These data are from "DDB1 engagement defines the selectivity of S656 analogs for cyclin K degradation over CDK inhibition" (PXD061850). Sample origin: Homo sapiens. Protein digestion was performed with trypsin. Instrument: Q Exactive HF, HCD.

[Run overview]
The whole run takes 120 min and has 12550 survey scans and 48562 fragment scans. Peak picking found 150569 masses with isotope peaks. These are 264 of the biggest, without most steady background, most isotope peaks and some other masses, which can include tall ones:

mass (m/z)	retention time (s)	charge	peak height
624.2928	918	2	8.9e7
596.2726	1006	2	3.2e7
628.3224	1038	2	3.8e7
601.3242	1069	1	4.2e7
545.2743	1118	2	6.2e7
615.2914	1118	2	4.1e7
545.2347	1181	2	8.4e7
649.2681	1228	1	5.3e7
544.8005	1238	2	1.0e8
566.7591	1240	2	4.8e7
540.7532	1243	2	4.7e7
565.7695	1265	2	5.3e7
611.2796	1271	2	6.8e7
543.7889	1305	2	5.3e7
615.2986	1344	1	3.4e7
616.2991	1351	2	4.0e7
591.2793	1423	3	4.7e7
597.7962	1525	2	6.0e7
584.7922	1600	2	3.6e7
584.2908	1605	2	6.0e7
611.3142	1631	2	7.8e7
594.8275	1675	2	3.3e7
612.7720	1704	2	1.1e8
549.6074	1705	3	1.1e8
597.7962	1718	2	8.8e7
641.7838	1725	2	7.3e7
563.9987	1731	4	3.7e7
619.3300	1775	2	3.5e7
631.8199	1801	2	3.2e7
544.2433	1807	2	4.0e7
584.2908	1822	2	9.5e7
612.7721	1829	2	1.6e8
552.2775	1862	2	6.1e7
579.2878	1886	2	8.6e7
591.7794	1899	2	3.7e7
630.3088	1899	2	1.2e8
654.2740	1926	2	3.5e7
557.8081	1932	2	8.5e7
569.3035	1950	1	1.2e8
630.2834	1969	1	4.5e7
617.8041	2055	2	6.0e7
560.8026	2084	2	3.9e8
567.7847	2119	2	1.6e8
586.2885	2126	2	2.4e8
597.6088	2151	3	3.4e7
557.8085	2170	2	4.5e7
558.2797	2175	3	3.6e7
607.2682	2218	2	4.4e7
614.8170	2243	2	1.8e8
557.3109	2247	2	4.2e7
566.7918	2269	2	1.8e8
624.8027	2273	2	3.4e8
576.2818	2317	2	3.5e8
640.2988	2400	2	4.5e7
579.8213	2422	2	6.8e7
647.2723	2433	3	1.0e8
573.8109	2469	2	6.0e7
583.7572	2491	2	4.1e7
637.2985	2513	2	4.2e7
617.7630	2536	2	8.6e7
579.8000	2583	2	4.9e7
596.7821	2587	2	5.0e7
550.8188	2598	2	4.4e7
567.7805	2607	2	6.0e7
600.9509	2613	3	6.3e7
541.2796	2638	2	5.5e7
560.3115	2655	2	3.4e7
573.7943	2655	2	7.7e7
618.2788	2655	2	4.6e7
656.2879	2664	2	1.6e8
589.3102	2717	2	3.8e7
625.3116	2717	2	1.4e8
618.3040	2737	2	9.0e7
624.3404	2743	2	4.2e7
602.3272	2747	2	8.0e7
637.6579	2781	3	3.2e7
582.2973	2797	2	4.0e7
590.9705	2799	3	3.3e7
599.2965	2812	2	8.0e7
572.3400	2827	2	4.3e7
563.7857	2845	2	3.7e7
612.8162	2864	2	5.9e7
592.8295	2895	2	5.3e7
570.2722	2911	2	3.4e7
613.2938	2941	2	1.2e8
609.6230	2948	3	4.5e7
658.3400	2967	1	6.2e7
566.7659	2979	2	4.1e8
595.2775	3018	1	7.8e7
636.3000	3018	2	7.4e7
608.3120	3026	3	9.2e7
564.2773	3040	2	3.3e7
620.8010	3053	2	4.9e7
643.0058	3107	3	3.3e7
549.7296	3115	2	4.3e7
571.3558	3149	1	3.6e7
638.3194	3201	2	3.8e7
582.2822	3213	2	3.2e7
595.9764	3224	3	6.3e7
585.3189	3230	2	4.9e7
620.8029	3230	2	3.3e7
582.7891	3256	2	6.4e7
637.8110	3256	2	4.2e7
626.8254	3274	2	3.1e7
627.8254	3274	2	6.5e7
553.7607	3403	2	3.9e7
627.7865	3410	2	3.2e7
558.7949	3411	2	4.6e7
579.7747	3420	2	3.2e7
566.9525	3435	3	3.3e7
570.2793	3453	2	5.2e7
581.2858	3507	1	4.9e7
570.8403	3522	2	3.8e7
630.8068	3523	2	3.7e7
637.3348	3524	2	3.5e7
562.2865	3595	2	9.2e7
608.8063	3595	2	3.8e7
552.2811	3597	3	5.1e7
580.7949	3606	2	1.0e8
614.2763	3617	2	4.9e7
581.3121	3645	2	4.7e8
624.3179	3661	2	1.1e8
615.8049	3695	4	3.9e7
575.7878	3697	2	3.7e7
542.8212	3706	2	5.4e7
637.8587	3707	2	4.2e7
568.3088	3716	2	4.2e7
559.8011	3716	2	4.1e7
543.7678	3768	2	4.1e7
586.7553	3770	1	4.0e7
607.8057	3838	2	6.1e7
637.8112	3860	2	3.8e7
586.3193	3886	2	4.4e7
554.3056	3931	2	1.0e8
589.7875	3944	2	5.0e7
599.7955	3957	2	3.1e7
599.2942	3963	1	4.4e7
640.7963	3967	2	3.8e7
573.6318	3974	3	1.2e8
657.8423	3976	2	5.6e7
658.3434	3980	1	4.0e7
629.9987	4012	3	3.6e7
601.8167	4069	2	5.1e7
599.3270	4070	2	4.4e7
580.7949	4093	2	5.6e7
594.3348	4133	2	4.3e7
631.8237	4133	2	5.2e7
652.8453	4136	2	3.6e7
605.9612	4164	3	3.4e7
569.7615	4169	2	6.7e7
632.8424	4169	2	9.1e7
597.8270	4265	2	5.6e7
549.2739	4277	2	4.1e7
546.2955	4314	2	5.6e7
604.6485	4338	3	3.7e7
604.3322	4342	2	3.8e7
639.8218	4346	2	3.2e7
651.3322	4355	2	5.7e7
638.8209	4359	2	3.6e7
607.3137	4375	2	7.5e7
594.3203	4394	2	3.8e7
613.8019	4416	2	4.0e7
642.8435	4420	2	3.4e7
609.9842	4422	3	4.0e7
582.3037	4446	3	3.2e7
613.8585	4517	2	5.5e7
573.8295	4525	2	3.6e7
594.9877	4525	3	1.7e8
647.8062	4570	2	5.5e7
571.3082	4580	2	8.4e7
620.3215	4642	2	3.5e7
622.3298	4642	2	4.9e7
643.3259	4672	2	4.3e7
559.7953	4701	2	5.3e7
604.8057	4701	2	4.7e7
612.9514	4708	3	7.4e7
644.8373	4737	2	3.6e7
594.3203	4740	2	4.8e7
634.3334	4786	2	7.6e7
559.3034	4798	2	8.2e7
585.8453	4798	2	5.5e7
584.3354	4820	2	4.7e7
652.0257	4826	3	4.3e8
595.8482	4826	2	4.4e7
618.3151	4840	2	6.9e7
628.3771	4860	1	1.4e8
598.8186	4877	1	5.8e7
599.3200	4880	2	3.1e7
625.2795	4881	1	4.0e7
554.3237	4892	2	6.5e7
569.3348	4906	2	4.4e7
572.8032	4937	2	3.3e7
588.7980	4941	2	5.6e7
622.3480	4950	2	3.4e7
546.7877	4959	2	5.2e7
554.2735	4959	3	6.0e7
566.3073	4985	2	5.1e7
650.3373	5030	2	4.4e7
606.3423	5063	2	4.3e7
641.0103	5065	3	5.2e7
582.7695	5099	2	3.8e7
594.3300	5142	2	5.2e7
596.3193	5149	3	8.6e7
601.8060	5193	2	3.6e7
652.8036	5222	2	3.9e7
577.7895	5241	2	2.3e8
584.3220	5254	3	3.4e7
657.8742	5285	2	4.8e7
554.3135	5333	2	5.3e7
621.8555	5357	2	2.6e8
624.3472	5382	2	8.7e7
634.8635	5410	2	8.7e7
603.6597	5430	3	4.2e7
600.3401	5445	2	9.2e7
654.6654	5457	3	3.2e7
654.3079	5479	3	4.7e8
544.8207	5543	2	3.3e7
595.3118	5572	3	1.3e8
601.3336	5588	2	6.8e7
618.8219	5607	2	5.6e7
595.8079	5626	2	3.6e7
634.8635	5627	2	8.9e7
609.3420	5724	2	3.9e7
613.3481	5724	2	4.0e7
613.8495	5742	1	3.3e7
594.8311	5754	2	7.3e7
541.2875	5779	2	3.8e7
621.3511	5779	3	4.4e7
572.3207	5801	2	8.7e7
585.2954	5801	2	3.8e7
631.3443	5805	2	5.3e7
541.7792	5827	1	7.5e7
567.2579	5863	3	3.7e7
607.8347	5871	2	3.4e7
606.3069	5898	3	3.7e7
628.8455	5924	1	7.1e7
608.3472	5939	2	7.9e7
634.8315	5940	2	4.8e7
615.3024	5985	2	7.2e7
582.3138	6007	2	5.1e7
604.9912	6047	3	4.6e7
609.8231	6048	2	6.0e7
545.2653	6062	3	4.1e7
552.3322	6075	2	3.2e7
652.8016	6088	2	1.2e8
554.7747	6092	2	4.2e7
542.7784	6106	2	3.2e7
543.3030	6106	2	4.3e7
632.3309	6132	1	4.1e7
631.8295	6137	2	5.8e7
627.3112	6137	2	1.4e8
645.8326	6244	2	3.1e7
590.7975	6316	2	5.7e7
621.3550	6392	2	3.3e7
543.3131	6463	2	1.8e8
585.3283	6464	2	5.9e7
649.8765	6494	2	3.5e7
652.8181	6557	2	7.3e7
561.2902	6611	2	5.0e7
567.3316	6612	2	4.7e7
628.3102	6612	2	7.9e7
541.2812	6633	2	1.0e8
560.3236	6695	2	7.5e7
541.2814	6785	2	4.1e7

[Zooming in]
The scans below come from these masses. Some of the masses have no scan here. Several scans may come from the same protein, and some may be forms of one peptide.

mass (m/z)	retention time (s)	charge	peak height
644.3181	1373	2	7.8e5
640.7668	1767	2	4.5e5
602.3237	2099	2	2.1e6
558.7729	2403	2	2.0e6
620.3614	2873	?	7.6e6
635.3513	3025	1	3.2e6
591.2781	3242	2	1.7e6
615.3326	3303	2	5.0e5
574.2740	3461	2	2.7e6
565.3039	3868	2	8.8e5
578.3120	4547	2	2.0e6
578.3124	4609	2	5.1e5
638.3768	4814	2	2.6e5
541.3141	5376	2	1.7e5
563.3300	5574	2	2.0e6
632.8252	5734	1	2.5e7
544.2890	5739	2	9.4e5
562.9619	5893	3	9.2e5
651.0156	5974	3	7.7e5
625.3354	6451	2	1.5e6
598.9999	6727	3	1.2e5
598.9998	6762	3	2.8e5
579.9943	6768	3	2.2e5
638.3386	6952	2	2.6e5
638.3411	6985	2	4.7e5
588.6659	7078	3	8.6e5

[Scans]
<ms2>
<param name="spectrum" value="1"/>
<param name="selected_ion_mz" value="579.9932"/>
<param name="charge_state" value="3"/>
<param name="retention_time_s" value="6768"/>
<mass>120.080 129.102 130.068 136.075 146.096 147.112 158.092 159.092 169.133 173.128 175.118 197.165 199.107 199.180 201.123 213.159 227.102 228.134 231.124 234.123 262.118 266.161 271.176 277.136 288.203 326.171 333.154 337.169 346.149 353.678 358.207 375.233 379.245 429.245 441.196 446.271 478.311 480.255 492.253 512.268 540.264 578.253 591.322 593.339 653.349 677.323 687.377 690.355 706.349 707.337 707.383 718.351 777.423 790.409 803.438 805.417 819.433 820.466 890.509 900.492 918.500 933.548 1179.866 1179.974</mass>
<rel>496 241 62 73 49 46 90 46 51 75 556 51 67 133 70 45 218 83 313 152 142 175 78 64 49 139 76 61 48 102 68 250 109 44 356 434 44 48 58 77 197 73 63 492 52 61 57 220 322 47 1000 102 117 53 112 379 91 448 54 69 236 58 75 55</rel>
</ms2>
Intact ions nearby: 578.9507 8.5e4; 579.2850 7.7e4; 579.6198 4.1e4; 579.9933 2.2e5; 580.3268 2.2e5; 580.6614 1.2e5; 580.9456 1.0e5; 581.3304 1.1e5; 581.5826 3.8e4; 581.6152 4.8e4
Rank 1: KHPEVDVLINFASLR, probability 0.99
Protein: ATP-citrate synthase (ACLY, P53396)
Annotated peaks: 120.08 [F immonium], 158.09 [y_1-NH3+], 173.13 [int. SL-CO], 175.12 [y_1+], 199.11 [int. PE-CO], 201.12 [int. SL], 213.16 [int. VL], 227.10 [int. PE], 228.13 [int. IN], 234.12 [int. NF-CO], 262.12 [int. NF], 266.16 [b_2+], 271.18 [y_2-NH3+], 288.20 [y_2+], 326.17 [int. PEV], 333.15 [int. NFA], 353.68 [b_6++], 358.21 [y_3-NH3+], 375.23 [y_3+], 429.25 [y_4-NH3+], 441.20 [int. PEVD], 446.27 [y_4+], 492.25 [b_4+], 540.26 [int. PEVDV], 591.32 [b_5+], 593.34 [y_5+], 653.35 [int. PEVDVL], 690.36 [y_6-NH3+], 706.35 [b_6+], 707.38 [y_6+], 777.42 [a_7+], 803.44 [y_7-NH3+], 805.42 [b_7+], 820.47 [y_7+], 890.51 [a_8+], 900.49 [b_8-H2O+], 918.50 [b_8+], 933.55 [y_8+]

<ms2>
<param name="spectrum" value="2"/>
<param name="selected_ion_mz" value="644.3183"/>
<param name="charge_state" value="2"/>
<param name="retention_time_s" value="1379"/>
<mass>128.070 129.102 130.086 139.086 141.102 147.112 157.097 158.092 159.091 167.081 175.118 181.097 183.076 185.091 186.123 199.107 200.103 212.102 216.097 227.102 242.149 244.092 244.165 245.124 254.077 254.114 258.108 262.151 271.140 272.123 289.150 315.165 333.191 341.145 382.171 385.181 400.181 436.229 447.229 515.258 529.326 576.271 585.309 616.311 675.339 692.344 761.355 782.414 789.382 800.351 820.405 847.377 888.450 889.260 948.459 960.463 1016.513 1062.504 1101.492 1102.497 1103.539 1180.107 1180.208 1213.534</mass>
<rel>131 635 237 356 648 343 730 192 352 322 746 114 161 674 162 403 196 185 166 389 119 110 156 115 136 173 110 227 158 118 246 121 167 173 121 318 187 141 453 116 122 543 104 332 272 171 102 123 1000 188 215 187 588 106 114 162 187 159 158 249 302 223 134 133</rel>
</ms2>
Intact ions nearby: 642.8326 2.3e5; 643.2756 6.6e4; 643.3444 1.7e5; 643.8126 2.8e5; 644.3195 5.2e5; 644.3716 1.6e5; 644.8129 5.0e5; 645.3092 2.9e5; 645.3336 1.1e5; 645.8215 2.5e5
Rank 1: (+26)-ASSQVNVEGQSR, probability 0.85
Protein: Regulator of G-protein signaling 10 (RGS10, O43665)
Annotated peaks: 157.10 [a_2+], 158.09 [y_1-NH3+], 167.08 [b_2-H2O+], 175.12 [y_1+], 185.09 [b_2+], 216.10 [int. SQ], 245.12 [y_2-NH3+], 254.11 [b_3-H2O+], 262.15 [y_2+], 272.12 [b_3+], 315.17 [int. SQV], 382.17 [b_4-H2O+], 400.18 [b_4+], 447.23 [y_4+], 576.27 [y_5+], 675.34 [y_6+], 789.38 [y_7+], 888.45 [y_8+], 1016.51 [y_9+], 1103.54 [y_10+]

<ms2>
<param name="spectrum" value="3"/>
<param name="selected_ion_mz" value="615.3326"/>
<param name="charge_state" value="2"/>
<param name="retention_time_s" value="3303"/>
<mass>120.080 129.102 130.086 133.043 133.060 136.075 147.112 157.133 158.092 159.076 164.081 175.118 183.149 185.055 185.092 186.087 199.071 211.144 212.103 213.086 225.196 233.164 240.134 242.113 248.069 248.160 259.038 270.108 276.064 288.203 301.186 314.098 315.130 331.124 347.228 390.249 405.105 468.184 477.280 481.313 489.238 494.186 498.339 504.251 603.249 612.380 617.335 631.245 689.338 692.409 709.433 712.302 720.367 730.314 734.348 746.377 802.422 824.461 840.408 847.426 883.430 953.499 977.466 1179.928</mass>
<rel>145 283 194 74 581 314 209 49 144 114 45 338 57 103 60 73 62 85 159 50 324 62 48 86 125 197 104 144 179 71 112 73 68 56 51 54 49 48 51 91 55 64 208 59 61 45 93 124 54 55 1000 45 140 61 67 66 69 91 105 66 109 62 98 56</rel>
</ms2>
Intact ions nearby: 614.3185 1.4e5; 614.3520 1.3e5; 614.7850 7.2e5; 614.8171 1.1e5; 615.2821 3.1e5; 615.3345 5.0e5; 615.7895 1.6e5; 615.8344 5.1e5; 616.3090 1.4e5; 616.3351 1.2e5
Rank 1: (+26)-LLHSENYVTK, probability 0.85
Protein: Calcium-binding protein 39 (CAB39, Q9Y376)
Annotated peaks: 129.10 [y_1-H2O+], 130.09 [y_1-NH3+], 136.08 [Y immonium], 147.11 [y_1+], 225.20 [a_2+], 248.16 [y_2+], 331.12 [int. SEN], 347.23 [y_3+], 390.25 [b_3+], 468.18 [int. HSEN], 477.28 [b_4+], 489.24 [y_8++], 494.19 [int. SENY], 720.37 [b_6+], 840.41 [y_7+], 883.43 [b_7+], 977.47 [y_8+]

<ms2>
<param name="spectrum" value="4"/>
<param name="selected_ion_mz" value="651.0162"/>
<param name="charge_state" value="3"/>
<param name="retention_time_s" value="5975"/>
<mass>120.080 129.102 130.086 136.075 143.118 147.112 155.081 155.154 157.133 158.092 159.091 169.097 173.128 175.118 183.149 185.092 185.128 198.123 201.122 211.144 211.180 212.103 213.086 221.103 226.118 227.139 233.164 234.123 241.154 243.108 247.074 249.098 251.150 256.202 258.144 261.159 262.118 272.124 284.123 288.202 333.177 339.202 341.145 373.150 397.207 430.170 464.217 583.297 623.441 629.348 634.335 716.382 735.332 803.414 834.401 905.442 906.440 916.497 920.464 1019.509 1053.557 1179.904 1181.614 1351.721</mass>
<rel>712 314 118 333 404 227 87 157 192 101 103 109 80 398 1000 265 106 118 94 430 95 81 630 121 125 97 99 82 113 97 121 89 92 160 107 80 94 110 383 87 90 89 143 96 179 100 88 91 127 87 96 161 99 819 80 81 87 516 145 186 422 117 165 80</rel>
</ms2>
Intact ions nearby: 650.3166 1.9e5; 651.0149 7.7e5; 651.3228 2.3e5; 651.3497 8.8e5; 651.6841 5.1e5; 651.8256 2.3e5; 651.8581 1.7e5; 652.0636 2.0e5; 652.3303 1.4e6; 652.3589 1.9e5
Rank 1: (+26)-IAQNFGLQHLSSGHFLR, probability 0.85
Protein: Adenylate kinase 4, mitochondrial (AK4, P27144)
Annotated peaks: 120.08 [F immonium], 158.09 [y_1-NH3+], 173.13 [int. LS-CO], 175.12 [y_1+], 183.15 [a_2+], 201.12 [int. LS], 211.14 [b_2+], 233.16 [int. FL-CO], 234.12 [int. NF-CO], 243.11 [int. QN], 251.15 [int. HL], 261.16 [int. FL], 262.12 [int. NF], 288.20 [y_2+], 339.20 [b_3+], 629.35 [y_5+], 716.38 [y_6+], 803.41 [y_7+], 916.50 [y_8+], 1053.56 [y_9+], 1181.61 [y_10+], 1351.72 [y_12+]

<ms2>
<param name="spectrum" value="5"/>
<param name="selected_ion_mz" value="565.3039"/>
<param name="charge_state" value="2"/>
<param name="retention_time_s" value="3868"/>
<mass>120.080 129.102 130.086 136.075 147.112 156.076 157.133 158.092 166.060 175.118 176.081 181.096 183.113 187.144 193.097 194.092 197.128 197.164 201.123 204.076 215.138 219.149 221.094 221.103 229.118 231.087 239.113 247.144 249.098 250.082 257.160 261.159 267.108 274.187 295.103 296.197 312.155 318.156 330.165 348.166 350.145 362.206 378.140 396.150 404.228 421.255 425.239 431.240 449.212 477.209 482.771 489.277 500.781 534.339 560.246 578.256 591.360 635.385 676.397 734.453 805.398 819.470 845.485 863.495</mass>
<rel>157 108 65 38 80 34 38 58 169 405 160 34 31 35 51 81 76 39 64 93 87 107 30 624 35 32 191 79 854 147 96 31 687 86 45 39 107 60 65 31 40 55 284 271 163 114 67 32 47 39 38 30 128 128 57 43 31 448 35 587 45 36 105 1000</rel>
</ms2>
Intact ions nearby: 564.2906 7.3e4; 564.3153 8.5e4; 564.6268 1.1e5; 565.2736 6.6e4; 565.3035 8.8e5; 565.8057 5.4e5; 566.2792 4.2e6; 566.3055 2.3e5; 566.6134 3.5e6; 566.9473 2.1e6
Rank 1: EHEVTIFVR, probability 0.99
Protein: ATP-citrate synthase (ACLY, P53396)
Annotated peaks: 120.08 [F immonium], 158.09 [y_1-NH3+], 175.12 [y_1+], 183.11 [int. VT-H2O], 187.14 [int. TI-CO], 197.13 [int. TI-H2O], 201.12 [int. VT], 215.14 [int. TI], 219.15 [int. FV-CO], 229.12 [int. EV], 239.11 [a_2+], 247.14 [int. FV], 249.10 [b_2-H2O+], 257.16 [y_2-NH3+], 261.16 [int. IF], 267.11 [b_2+], 274.19 [y_2+], 312.16 [int. EVT-H2O], 330.17 [int. EVT], 362.21 [int. TIF], 378.14 [b_3-H2O+], 396.15 [b_3+], 404.23 [y_3-NH3+], 421.26 [y_3+], 477.21 [b_4-H2O+], 500.78 [y_8++], 534.34 [y_4+], 578.26 [b_5-H2O+], 635.39 [y_5+], 734.45 [y_6+], 845.49 [y_7-H2O+], 863.50 [y_7+]

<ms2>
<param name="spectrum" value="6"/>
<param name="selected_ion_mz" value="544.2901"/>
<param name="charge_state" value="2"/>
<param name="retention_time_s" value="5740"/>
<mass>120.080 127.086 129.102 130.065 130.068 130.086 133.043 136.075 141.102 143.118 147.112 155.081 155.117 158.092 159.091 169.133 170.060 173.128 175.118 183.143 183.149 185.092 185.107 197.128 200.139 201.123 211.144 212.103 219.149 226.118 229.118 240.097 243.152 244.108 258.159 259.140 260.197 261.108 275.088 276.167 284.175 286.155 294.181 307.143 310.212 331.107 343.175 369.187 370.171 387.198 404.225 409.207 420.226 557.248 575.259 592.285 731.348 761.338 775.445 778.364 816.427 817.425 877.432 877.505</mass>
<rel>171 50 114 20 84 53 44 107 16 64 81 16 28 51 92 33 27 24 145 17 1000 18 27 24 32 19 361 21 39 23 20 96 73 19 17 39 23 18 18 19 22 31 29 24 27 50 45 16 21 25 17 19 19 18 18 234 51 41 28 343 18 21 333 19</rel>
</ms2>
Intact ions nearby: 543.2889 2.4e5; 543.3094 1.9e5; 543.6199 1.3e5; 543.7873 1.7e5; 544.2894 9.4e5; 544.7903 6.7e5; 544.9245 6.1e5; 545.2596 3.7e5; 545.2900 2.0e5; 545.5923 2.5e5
Rank 1: (+26)-AIVWGMQTR, probability 0.85
Protein: ATP-citrate synthase (ACLY, P53396)
Annotated peaks: 158.09 [y_1-NH3+], 159.09 [W immonium], 175.12 [y_1+], 183.15 [a_2+], 211.14 [b_2+], 244.11 [int. WG], 258.16 [int. VW-CO], 259.14 [y_2-NH3+], 276.17 [y_2+], 286.16 [int. VW], 310.21 [b_3+], 343.18 [int. VWG], 387.20 [y_3-NH3+], 404.23 [y_3+], 575.26 [y_5-NH3+], 592.29 [y_5+], 761.34 [y_6-NH3+], 778.36 [y_6+], 877.43 [y_7+]

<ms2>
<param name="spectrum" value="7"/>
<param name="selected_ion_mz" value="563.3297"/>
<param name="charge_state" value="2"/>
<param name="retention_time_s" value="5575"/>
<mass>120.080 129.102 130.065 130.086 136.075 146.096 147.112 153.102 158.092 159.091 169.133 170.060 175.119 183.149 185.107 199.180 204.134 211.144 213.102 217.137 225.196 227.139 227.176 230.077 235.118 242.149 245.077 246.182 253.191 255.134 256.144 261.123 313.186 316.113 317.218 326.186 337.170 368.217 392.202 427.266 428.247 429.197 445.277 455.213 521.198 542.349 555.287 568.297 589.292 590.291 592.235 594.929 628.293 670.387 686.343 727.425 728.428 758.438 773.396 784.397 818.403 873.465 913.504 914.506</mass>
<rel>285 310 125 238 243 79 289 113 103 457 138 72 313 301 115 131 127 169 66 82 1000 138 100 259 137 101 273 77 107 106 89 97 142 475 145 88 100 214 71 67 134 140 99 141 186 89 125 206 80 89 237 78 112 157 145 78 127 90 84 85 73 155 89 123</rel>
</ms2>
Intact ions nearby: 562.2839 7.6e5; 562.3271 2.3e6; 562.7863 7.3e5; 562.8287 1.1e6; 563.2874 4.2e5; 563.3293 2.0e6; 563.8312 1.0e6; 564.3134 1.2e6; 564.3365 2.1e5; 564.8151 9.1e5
Rank 1: (+26)-LLDEAIQAVK, probability 0.90
Protein: Vacuolar protein sorting-associated protein 35 (VPS35, Q96QK1)
Annotated peaks: 129.10 [y_1-H2O+], 130.09 [y_1-NH3+], 147.11 [y_1+], 225.20 [a_2+], 246.18 [y_2+], 253.19 [b_2+], 313.19 [int. AIQ], 316.11 [int. DEA], 317.22 [y_3+], 368.22 [b_3+], 427.27 [y_4-H2O+], 428.25 [y_4-NH3+], 429.20 [int. LDEA], 445.28 [y_4+], 568.30 [b_5+], 758.44 [y_7+], 873.47 [y_8+]

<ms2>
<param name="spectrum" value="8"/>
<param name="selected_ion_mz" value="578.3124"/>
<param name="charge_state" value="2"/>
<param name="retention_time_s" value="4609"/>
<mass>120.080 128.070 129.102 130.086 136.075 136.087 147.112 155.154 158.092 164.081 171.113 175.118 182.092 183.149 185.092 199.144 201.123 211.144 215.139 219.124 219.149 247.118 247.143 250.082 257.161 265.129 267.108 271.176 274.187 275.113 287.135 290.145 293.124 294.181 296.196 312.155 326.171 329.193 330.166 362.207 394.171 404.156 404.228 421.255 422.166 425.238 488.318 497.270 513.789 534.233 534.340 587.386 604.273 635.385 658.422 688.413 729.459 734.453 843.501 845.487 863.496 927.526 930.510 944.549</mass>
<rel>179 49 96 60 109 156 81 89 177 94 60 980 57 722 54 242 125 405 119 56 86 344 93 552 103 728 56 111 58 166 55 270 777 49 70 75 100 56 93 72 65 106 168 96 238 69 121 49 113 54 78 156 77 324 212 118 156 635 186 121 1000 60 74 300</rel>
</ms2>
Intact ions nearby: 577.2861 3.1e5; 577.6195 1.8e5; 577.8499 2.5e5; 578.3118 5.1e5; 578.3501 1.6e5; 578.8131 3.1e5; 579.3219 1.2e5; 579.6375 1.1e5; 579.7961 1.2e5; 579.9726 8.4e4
Against scan 5, the neutral mass is about 26.02 Da heavier. Recurring here: scan 5's y_1+, y_2+, y_3+, y_4+, y_5+, y_6+ and y_7+. Shifted by that mass: that scan's b_2+ to 293.12, b_3+ to 422.17.
Rank 1: (+26)-EHEVTIFVR, probability 0.60
Protein: ATP-citrate synthase (ACLY, P53396), if the peptide is right
Annotated peaks: 120.08 [F immonium], 128.07 [a_1+], 158.09 [y_1-NH3+], 175.12 [y_1+], 201.12 [int. VT], 215.14 [int. TI], 219.15 [int. FV-CO], 247.14 [int. FV], 257.16 [y_2-NH3+], 265.13 [a_2+], 267.11 [int. HE], 274.19 [y_2+], 275.11 [b_2-H2O+], 293.12 [b_2+], 312.16 [int. EVT-H2O], 330.17 [int. EVT], 362.21 [int. TIF], 394.17 [a_3+], 404.16 [b_3-H2O+], 404.23 [y_3-NH3+], 421.26 [y_3+], 422.17 [b_3+], 534.34 [y_4+], 604.27 [b_5-H2O+], 635.39 [y_5+], 734.45 [y_6+], 845.49 [y_7-H2O+], 863.50 [y_7+]

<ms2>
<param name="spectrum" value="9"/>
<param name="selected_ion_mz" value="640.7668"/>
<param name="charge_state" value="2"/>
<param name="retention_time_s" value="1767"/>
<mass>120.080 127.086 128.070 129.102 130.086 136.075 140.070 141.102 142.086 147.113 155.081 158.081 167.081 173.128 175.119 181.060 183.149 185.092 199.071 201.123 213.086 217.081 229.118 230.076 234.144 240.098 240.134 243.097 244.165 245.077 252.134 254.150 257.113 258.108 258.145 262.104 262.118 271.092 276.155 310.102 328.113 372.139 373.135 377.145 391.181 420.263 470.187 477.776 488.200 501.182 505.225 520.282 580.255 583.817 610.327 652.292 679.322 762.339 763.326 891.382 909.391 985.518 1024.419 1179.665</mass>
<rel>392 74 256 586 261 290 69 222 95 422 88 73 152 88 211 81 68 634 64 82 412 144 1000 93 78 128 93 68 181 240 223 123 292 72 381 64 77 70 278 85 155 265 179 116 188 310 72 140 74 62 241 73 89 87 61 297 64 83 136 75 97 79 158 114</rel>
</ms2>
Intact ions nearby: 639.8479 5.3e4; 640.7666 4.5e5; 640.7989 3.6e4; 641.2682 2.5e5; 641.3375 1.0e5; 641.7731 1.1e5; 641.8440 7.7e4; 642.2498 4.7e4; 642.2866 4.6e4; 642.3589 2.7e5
Rank 1: (+26)-TEDEQFNDEK, probability 0.90
Protein: Calcium-binding protein 39 (CAB39, Q9Y376)
Annotated peaks: 120.08 [F immonium], 128.07 [b_1+], 129.10 [y_1-H2O+], 130.09 [y_1-NH3+], 147.11 [y_1+], 217.08 [int. ED-CO], 229.12 [a_2+], 230.08 [int. ND], 240.10 [int. EQ-H2O], 245.08 [int. ED], 257.11 [b_2+], 258.11 [int. EQ], 258.15 [y_2-H2O+], 262.12 [int. FN], 276.16 [y_2+], 372.14 [b_3+], 373.14 [int. DEQ], 377.15 [int. FND], 391.18 [y_3+], 488.20 [y_4-NH3+], 501.18 [b_4+], 505.23 [y_4+], 652.29 [y_5+], 762.34 [y_6-H2O+], 763.33 [y_6-NH3+], 891.38 [y_7-H2O+], 909.39 [y_7+], 1024.42 [y_8+]

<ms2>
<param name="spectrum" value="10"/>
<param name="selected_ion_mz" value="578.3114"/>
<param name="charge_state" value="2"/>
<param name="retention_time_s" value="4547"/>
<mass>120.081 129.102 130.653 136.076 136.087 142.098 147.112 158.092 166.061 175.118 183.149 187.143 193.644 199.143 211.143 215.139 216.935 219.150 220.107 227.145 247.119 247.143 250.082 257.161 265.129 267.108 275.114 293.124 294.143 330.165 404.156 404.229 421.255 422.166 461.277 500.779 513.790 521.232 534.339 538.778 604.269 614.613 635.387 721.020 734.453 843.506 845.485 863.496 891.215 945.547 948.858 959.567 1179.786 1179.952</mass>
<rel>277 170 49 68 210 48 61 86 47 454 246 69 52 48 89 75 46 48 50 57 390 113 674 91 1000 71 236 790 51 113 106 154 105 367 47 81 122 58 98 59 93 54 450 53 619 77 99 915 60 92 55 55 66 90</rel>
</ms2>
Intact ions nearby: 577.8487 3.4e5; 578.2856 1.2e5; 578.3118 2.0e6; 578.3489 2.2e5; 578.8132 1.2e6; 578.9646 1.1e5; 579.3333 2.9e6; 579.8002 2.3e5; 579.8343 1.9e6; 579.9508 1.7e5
Against scan 5, this peptide measures about 26.02 Da heavier. Recurring here: scan 5's y_1+, y_3+, y_4+, y_5+, y_6+, y_7+ and y_8++. Moved by the same mass: scan 5's b_2+ to 293.12, b_3+ to 422.17.
Rank 1: (+26)-EHEVTIFVR, probability 0.85
Protein: ATP-citrate synthase (ACLY, P53396)
Annotated peaks: 120.08 [F immonium], 158.09 [y_1-NH3+], 175.12 [y_1+], 187.14 [int. TI-CO], 215.14 [int. TI], 219.15 [int. FV-CO], 247.14 [int. FV], 257.16 [y_2-NH3+], 265.13 [a_2+], 267.11 [int. HE], 275.11 [b_2-H2O+], 293.12 [b_2+], 330.17 [int. EVT], 404.16 [b_3-H2O+], 404.23 [y_3-NH3+], 421.26 [y_3+], 422.17 [b_3+], 461.28 [int. VTIF], 500.78 [y_8++], 521.23 [b_4+], 534.34 [y_4+], 604.27 [b_5-H2O+], 635.39 [y_5+], 734.45 [y_6+], 845.49 [y_7-H2O+], 863.50 [y_7+]

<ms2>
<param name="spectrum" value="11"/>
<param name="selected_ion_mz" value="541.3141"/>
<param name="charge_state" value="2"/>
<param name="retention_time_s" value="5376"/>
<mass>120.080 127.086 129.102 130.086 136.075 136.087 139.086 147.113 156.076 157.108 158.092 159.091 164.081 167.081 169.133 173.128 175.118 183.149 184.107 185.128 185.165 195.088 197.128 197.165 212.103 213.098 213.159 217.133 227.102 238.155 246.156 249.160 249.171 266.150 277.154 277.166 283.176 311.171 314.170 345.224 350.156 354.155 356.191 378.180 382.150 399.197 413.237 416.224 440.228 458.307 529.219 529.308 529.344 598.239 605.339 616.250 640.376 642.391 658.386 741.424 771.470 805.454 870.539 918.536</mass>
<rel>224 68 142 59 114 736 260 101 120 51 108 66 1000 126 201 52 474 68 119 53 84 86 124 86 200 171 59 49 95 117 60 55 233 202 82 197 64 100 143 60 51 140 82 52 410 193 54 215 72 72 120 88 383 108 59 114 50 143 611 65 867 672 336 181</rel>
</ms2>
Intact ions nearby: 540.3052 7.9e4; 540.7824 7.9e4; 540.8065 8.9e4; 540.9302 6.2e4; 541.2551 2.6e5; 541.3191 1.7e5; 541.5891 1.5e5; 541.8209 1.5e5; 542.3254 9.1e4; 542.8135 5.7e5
Rank 1: (+26)-HIYLLPSGR, probability 0.85
Protein: Aspartate aminotransferase, cytoplasmic (GOT1, P17174)
Annotated peaks: 136.08 [Y immonium], 136.09 [a_1+], 157.11 [y_1-H2O+], 158.09 [y_1-NH3+], 164.08 [b_1+], 175.12 [y_1+], 249.17 [a_2+], 277.17 [b_2+], 399.20 [y_4-NH3+], 416.22 [y_4+], 440.23 [b_3+], 529.31 [y_5+], 642.39 [y_6+], 805.45 [y_7+], 918.54 [y_8+]

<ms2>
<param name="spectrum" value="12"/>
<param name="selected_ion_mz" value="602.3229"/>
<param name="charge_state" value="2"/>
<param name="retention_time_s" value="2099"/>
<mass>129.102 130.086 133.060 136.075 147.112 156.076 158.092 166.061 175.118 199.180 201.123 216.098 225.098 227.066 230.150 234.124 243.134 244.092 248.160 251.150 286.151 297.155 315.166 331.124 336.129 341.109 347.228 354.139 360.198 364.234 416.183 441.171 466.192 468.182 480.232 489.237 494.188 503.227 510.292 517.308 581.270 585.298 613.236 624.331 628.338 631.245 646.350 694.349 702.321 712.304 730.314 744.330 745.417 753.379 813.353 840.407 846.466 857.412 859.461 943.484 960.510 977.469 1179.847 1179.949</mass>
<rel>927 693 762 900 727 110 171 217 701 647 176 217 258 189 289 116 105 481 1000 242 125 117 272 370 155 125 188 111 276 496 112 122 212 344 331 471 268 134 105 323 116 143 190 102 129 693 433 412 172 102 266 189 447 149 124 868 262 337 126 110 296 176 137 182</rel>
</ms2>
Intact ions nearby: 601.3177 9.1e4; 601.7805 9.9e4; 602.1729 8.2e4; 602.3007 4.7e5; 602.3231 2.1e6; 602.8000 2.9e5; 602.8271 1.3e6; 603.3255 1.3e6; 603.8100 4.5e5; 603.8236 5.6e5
Compared with scan 3, this peptide measures about 26.02 Da lighter. The peaks in common include scan 3's y_1+, y_2+, y_3+, y_7+, y_8+ and y_8++. Moved by the same mass: that scan's b_3+ to 364.23, b_6+ to 694.35, b_7+ to 857.41.
Rank 1: LLHSENYVTK, probability 0.99
Protein: Calcium-binding protein 39 (CAB39, Q9Y376)
Annotated peaks: 129.10 [y_1-H2O+], 130.09 [y_1-NH3+], 136.08 [Y immonium], 147.11 [y_1+], 199.18 [a_2+], 230.15 [y_2-H2O+], 248.16 [y_2+], 331.12 [int. SEN], 336.13 [int. HSE-H2O], 347.23 [y_3+], 354.14 [int. HSE], 364.23 [b_3+], 468.18 [int. HSEN], 480.23 [y_8-H2O++], 489.24 [y_8++], 494.19 [int. SENY], 510.29 [y_4+], 624.33 [y_5+], 694.35 [b_6+], 753.38 [y_6+], 840.41 [y_7+], 857.41 [b_7+], 977.47 [y_8+]
Probable co-eluting peptide: DQNTVETLQR (2+), giving 175.12 [y_1+], 244.09 [b_2+], 517.31 [y_4+], 646.35 [y_5+], 745.42 [y_6+], 846.47 [y_7+], 960.51 [y_8+]

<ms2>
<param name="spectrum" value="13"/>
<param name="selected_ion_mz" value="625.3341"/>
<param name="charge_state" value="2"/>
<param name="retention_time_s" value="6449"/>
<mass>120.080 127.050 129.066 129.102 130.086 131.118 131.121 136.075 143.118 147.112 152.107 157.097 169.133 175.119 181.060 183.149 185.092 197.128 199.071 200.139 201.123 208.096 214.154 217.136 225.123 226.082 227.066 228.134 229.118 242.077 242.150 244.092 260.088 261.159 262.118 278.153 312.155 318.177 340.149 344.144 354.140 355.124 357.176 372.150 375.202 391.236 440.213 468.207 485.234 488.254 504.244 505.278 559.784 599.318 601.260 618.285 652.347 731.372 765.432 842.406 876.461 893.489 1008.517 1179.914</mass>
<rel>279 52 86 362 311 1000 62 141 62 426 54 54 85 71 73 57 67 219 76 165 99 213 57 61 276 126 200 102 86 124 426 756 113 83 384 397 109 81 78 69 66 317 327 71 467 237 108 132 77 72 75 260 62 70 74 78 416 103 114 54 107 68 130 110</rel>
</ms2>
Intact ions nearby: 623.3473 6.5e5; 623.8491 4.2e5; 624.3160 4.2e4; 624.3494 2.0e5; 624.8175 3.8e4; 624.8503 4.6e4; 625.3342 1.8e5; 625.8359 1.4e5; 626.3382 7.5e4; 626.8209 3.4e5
Rank 1: LQDQIFNLMK, probability 0.99
Protein: Regulator of G-protein signaling 10 (RGS10, O43665)
Annotated peaks: 120.08 [F immonium], 129.10 [y_1-H2O+], 130.09 [y_1-NH3+], 147.11 [y_1+], 214.15 [a_2+], 225.12 [b_2-NH3+], 242.15 [b_2+], 278.15 [y_2+], 340.15 [b_3-NH3+], 357.18 [b_3+], 372.15 [int. QDQ], 375.20 [int. IFN], 391.24 [y_3+], 468.21 [b_4-NH3+], 485.23 [b_4+], 488.25 [y_4-NH3+], 504.24 [int. DQIF], 505.28 [y_4+], 559.78 [y_9-H2O++], 652.35 [y_5+], 765.43 [y_6+], 842.41 [b_7-NH3+], 876.46 [y_7-NH3+], 893.49 [y_7+], 1008.52 [y_8+]

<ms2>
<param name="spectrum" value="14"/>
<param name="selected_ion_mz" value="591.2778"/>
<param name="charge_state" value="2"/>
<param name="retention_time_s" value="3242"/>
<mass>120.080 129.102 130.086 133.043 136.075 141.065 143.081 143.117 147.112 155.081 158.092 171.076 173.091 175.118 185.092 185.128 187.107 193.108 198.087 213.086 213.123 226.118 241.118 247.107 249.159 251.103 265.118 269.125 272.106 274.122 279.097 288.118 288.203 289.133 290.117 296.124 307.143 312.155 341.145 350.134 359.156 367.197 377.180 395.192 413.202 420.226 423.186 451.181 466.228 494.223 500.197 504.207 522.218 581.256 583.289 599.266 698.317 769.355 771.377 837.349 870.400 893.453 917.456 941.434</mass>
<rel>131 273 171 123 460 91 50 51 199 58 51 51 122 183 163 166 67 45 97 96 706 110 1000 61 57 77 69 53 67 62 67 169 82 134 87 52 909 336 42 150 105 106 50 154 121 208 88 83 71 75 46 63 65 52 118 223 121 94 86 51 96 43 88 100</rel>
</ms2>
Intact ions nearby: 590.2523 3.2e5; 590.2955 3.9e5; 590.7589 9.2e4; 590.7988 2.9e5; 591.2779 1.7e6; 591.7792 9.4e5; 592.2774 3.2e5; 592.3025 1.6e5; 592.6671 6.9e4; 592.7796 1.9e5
Rank 1: (+26)-VDATADYIC(cam)K, probability 0.90
Protein: ATP-citrate synthase (ACLY, P53396)
Annotated peaks: 129.10 [y_1-H2O+], 130.09 [y_1-NH3+], 133.04 [C(cam) immonium], 136.08 [Y immonium], 147.11 [y_1+], 155.08 [int. AT-H2O], 173.09 [int. AT], 213.12 [a_2+], 241.12 [b_2+], 251.10 [int. DY-CO], 274.12 [int. IC(cam)], 279.10 [int. DY], 288.12 [int. DAT], 289.13 [y_2-H2O+], 290.12 [y_2-NH3+], 307.14 [y_2+], 312.16 [b_3+], 341.15 [y_5-NH3++], 350.13 [int. ADY], 359.16 [int. DATA], 395.19 [b_4-H2O+], 413.20 [b_4+], 420.23 [y_3+], 451.18 [int. TADY], 466.23 [b_5-H2O+], 581.26 [b_6-H2O+], 583.29 [y_4+], 599.27 [b_6+], 698.32 [y_5+], 769.36 [y_6+], 870.40 [y_7+], 941.43 [y_8+]

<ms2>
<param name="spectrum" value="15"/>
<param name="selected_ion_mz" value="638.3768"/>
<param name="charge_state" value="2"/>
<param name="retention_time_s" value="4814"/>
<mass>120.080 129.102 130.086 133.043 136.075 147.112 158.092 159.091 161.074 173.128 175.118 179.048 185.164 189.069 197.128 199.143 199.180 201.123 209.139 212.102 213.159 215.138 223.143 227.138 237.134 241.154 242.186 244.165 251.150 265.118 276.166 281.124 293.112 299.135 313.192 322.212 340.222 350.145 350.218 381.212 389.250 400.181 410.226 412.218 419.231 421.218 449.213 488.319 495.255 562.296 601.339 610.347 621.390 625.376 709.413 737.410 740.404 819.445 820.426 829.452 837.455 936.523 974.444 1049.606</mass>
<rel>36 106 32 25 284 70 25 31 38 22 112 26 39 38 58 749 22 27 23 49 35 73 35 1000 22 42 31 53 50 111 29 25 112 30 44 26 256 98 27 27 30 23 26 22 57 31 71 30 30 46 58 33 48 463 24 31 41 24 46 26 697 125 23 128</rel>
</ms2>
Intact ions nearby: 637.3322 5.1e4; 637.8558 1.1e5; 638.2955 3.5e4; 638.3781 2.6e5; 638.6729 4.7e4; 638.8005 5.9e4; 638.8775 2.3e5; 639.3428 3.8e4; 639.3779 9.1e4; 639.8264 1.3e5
Rank 1: (+26)-SLLVPDHVITR, probability 0.75
Protein: Adenylate kinase 4, mitochondrial (AK4, P27144), if the peptide is right
Annotated peaks: 158.09 [y_1-NH3+], 175.12 [y_1+], 185.16 [int. LV-CO], 197.13 [int. VP], 199.14 [a_2+], 209.14 [int. HV-CO], 213.16 [int. LV], 215.14 [int. IT], 227.14 [b_2+], 237.13 [int. HV], 276.17 [y_2+], 313.19 [y_5++], 322.21 [b_3-H2O+], 340.22 [b_3+], 350.15 [int. PDH], 350.22 [int. HVI], 389.25 [y_3+], 410.23 [y_7-H2O++], 419.23 [y_7++], 449.21 [int. VPDH], 488.32 [y_4+], 562.30 [int. PDHVI], 625.38 [y_5+], 740.40 [y_6+], 819.45 [y_7-H2O+], 820.43 [y_7-NH3+], 837.46 [y_7+], 936.52 [y_8+], 1049.61 [y_9+]

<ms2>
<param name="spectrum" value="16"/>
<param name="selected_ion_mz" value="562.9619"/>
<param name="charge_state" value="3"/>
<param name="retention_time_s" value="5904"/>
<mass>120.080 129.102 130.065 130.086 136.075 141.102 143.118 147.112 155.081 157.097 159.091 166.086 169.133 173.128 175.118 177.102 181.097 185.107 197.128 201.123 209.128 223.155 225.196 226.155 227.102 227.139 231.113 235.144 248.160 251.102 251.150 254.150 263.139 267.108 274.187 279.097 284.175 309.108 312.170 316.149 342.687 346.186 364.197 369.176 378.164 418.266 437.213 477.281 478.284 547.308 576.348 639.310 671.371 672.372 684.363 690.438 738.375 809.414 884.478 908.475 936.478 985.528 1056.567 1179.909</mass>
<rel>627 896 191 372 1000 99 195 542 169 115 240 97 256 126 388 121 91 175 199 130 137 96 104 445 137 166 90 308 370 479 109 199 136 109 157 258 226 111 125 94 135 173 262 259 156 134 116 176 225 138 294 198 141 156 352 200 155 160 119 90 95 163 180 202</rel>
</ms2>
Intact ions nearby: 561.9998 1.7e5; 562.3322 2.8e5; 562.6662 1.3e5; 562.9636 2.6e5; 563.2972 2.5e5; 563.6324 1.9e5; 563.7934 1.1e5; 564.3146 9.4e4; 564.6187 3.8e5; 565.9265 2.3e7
Rank 1: (+26)-NLDYVATSIHEAVTK, probability 0.85
Protein: Aspartate aminotransferase, cytoplasmic (GOT1, P17174)
Annotated peaks: 129.10 [y_1-H2O+], 130.09 [y_1-NH3+], 136.08 [Y immonium], 147.11 [y_1+], 201.12 [y_4-NH3++], 226.16 [a_2+], 248.16 [y_2+], 254.15 [b_2+], 342.69 [y_6++], 369.18 [b_3+], 378.16 [int. DYV], 418.27 [y_4+], 437.21 [int. HEAV], 547.31 [y_5+], 684.36 [y_6+], 884.48 [y_8+], 985.53 [y_9+], 1056.57 [y_10+]

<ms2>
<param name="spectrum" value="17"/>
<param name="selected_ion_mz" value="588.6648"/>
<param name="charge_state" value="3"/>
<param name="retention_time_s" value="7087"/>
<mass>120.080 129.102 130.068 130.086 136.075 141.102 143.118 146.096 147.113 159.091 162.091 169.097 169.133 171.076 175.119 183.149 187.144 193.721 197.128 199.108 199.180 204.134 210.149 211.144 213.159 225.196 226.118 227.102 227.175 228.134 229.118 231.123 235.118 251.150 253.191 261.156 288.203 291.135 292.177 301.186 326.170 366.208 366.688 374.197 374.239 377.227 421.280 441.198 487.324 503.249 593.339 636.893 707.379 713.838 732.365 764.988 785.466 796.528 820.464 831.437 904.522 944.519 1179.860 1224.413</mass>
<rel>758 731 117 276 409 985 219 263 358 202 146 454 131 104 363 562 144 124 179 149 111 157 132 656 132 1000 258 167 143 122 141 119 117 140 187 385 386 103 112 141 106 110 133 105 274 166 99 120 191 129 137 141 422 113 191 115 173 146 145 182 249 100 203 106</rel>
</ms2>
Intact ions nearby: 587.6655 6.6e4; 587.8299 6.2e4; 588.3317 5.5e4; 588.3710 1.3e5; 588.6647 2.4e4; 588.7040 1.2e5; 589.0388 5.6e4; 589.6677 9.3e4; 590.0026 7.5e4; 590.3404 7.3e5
Rank 1: not identified

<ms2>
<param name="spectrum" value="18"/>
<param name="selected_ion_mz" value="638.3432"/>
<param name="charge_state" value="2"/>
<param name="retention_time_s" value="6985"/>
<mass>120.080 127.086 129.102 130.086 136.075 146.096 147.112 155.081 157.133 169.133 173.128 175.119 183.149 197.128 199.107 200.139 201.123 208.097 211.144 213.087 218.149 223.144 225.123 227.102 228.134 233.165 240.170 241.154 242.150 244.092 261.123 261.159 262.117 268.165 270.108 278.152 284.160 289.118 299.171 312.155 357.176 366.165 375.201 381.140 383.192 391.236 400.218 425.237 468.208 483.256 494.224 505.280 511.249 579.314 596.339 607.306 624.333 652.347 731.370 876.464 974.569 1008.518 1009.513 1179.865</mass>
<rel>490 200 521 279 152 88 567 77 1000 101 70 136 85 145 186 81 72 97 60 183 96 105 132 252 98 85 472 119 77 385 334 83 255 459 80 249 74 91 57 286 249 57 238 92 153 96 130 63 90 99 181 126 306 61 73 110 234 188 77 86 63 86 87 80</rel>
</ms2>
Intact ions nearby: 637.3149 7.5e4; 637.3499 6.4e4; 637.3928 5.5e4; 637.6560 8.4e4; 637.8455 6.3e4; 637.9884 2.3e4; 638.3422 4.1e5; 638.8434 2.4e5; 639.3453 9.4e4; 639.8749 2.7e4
Relative to scan 13, this peptide measures about 26.02 Da heavier. Shared peaks include that scan's y_1+, y_2+, y_3+, y_4+, y_5+ and y_8+. Shifted by that mass: scan 13's b_2+ to 268.17, b_3+ to 383.19, b_4+ to 511.25.
Rank 1: (+26)-LQDQIFNLMK, probability 0.90
Protein: Regulator of G-protein signaling 10 (RGS10, O43665)
Annotated peaks: 120.08 [F immonium], 129.10 [y_1-H2O+], 130.09 [y_1-NH3+], 147.11 [y_1+], 240.17 [a_2+], 261.12 [y_2-NH3+], 268.17 [b_2+], 278.15 [y_2+], 357.18 [int. DQI], 366.17 [b_3-NH3+], 375.20 [int. IFN], 383.19 [b_3+], 391.24 [y_3+], 483.26 [a_4+], 494.22 [b_4-NH3+], 505.28 [y_4+], 511.25 [b_4+], 596.34 [a_5+], 607.31 [b_5-NH3+], 624.33 [b_5+], 652.35 [y_5+], 876.46 [y_7-NH3+], 1008.52 [y_8+], 1009.51 [y_8+ 13C]

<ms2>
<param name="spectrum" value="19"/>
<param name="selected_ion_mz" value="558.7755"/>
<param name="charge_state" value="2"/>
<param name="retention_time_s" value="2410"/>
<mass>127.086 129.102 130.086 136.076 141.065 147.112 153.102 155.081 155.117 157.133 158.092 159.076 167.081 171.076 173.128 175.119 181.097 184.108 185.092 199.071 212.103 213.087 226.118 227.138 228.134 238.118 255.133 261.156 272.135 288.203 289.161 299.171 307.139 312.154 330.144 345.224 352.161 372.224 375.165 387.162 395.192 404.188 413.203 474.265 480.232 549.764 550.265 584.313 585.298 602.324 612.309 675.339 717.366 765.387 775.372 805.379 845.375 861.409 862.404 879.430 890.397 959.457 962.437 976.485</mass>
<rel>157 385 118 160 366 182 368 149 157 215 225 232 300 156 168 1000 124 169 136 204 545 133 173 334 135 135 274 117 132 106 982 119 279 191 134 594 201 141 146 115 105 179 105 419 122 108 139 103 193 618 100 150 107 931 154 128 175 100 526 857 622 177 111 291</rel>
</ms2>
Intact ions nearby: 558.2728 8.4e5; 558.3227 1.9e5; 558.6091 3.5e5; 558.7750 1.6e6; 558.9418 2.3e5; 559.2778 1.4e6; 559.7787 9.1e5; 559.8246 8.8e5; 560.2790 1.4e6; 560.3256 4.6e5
Rank 1: (+26)-GGPNYQEGLR, probability 0.90
Protein: ATP-citrate synthase (ACLY, P53396)
Annotated peaks: 127.09 [int. GP-CO], 136.08 [Y immonium], 141.07 [b_2+], 155.08 [int. GP], 158.09 [y_1-NH3+], 175.12 [y_1+], 184.11 [int. PN-CO], 212.10 [int. PN], 238.12 [b_3+], 288.20 [y_2+], 345.22 [y_3+], 352.16 [b_4+], 375.17 [int. PNY], 474.27 [y_4+], 480.23 [y_8-NH3++], 549.76 [precursor-H2O++], 550.27 [precursor-NH3++], 584.31 [y_5-H2O+], 585.30 [y_5-NH3+], 602.32 [y_5+], 765.39 [y_6+], 862.40 [y_7-NH3+], 879.43 [y_7+], 959.46 [y_8-NH3+], 976.49 [y_8+]

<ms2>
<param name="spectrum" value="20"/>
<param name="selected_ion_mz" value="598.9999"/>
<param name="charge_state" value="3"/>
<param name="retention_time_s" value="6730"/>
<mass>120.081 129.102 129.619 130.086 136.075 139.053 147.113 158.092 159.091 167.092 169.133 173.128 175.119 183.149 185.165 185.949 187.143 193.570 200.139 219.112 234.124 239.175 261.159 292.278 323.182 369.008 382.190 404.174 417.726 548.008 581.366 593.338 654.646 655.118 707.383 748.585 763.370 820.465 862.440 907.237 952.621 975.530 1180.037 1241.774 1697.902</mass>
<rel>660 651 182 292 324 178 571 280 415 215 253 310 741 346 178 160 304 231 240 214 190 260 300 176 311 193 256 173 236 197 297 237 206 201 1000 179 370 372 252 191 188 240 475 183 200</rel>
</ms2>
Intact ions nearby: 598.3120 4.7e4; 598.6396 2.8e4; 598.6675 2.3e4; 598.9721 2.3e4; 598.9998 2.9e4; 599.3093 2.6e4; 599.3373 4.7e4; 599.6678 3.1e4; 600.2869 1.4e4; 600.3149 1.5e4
Against scan 1, the neutral mass is about 57.02 Da heavier. The peaks in common include that scan's y_1+, y_5+, y_6+ and y_7+. Shifted by that mass, divided by the ion's charge: that scan's b_2+ to 323.18, b_6+ to 763.37, b_6++ to 382.19, b_7+ to 862.44, b_8+ to 975.53.
Rank 1: KH(cam)PEVDVLINFASLR, probability 0.75
Protein: ATP-citrate synthase (ACLY, P53396), if the peptide is right
Annotated peaks: 120.08 [F immonium], 158.09 [y_1-NH3+], 175.12 [y_1+], 323.18 [b_2+], 382.19 [b_6++], 593.34 [y_5+], 707.38 [y_6+], 763.37 [b_6+], 820.47 [y_7+], 862.44 [b_7+], 975.53 [b_8+]

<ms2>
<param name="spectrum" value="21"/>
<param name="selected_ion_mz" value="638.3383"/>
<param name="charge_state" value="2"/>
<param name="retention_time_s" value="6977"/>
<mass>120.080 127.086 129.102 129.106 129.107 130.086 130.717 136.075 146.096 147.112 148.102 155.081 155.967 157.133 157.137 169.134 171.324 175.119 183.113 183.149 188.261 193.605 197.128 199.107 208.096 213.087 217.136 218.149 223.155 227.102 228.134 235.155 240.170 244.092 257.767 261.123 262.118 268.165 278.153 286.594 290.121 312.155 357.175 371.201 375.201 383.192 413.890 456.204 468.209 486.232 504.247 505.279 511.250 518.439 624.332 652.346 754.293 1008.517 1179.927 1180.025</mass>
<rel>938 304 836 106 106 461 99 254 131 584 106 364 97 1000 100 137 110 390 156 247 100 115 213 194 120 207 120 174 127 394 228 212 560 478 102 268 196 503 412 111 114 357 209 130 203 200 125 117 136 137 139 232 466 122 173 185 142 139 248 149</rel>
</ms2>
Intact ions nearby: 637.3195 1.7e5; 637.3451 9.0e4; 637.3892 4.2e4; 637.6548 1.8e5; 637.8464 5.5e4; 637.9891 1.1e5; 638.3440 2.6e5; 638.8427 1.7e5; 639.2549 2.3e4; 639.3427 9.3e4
The same precursor as scan 18 and at about the same time. Shared peaks include scan 18's b_3+, b_4+, b_5+, y_1+, y_2+, y_4+, y_5+ and y_8+.
Rank 1: (+26)-LQDQIFNLMK, probability 0.90
Protein: Regulator of G-protein signaling 10 (RGS10, O43665)
Annotated peaks: 120.08 [F immonium], 129.10 [y_1-H2O+], 130.09 [y_1-NH3+], 147.11 [y_1+], 240.17 [a_2+], 261.12 [y_2-NH3+], 268.17 [b_2+], 278.15 [y_2+], 357.18 [int. DQI], 375.20 [int. IFN], 383.19 [b_3+], 504.25 [int. DQIF], 505.28 [y_4+], 511.25 [b_4+], 624.33 [b_5+], 652.35 [y_5+], 1008.52 [y_8+]

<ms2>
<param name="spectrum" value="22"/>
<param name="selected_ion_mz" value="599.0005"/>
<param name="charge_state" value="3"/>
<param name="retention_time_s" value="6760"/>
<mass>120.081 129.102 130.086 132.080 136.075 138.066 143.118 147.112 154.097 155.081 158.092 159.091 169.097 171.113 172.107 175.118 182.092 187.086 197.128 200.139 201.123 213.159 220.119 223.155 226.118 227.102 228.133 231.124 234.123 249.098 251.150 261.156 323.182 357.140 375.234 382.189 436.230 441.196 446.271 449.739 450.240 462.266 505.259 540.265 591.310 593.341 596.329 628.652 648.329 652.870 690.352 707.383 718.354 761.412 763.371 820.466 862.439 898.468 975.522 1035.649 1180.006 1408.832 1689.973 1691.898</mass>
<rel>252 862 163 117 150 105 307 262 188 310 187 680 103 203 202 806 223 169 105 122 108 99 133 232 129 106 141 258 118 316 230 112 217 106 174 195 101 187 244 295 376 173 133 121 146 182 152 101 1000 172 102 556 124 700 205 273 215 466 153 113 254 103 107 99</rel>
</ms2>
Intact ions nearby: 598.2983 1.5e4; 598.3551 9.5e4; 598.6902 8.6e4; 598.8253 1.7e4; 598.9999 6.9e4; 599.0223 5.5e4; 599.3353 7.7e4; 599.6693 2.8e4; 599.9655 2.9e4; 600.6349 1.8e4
Against scan 1, the neutral mass is about 57.02 Da heavier. Recurring here: that scan's y_1+, y_3+, y_4+, y_5+, y_6+ and y_7+. Moved by the same mass, divided by the ion's charge: scan 1's b_2+ to 323.18, b_6+ to 763.37, b_6++ to 382.19, b_7+ to 862.44, b_8+ to 975.52.
Rank 1: KH(cam)PEVDVLINFASLR, probability 0.70
Protein: ATP-citrate synthase (ACLY, P53396), if the peptide is right
Annotated peaks: 120.08 [F immonium], 158.09 [y_1-NH3+], 175.12 [y_1+], 323.18 [b_2+], 375.23 [y_3+], 382.19 [b_6++], 441.20 [int. PEVD], 446.27 [y_4+], 540.27 [int. PEVDV], 593.34 [y_5+], 690.35 [y_6-NH3+], 707.38 [y_6+], 763.37 [b_6+], 820.47 [y_7+], 862.44 [b_7+], 975.52 [b_8+]

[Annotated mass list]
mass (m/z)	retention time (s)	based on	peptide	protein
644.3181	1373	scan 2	(+26)-ASSQVNVEGQSR	RGS10
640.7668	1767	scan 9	(+26)-TEDEQFNDEK	CAB39
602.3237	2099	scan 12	LLHSENYVTK	CAB39
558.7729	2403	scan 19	(+26)-GGPNYQEGLR	ACLY
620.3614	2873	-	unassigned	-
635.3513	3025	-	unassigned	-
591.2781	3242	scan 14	(+26)-VDATADYIC(cam)K	ACLY
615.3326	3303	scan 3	(+26)-LLHSENYVTK	CAB39
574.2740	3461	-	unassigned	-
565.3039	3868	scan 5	EHEVTIFVR	ACLY
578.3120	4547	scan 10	(+26)-EHEVTIFVR	ACLY
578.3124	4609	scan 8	(+26)-EHEVTIFVR (uncertain)	ACLY, if the peptide is right
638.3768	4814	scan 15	(+26)-SLLVPDHVITR (uncertain)	AK4, if the peptide is right
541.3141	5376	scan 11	(+26)-HIYLLPSGR	GOT1
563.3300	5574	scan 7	(+26)-LLDEAIQAVK	VPS35
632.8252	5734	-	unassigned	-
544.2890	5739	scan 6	(+26)-AIVWGMQTR	ACLY
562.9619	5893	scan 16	(+26)-NLDYVATSIHEAVTK	GOT1
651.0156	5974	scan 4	(+26)-IAQNFGLQHLSSGHFLR	AK4
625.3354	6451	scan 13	LQDQIFNLMK	RGS10
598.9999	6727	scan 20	KH(cam)PEVDVLINFASLR (uncertain)	ACLY, if the peptide is right
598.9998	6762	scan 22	KH(cam)PEVDVLINFASLR (uncertain)	ACLY, if the peptide is right
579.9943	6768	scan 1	KHPEVDVLINFASLR	ACLY
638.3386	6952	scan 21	(+26)-LQDQIFNLMK	RGS10
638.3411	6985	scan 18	(+26)-LQDQIFNLMK	RGS10
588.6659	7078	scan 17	unassigned	-

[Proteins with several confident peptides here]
- Scans 1, 5, 6, 10, 14 and 19: 5 peptides of ATP-citrate synthase (ACLY, P53396). These scans cover residues 221-230, 370-378, 380-389, 499-507 and 562-576 of its 1101 residues. Scans 8, 20 and 22 may belong here too.
- Scans 2, 13, 18 and 21: 2 peptides of Regulator of G-protein signaling 10 (RGS10, O43665). These scans cover residues 102-113 and 130-139 of its 181 residues.
- Scans 3, 9 and 12: 2 peptides of Calcium-binding protein 39 (CAB39, Q9Y376). These scans cover residues 217-226 and 314-323 of its 341 residues.
- Scans 11 and 16: 2 peptides of Aspartate aminotransferase, cytoplasmic (GOT1, P17174). These scans cover residues 379-387 and 397-411 of its 413 residues.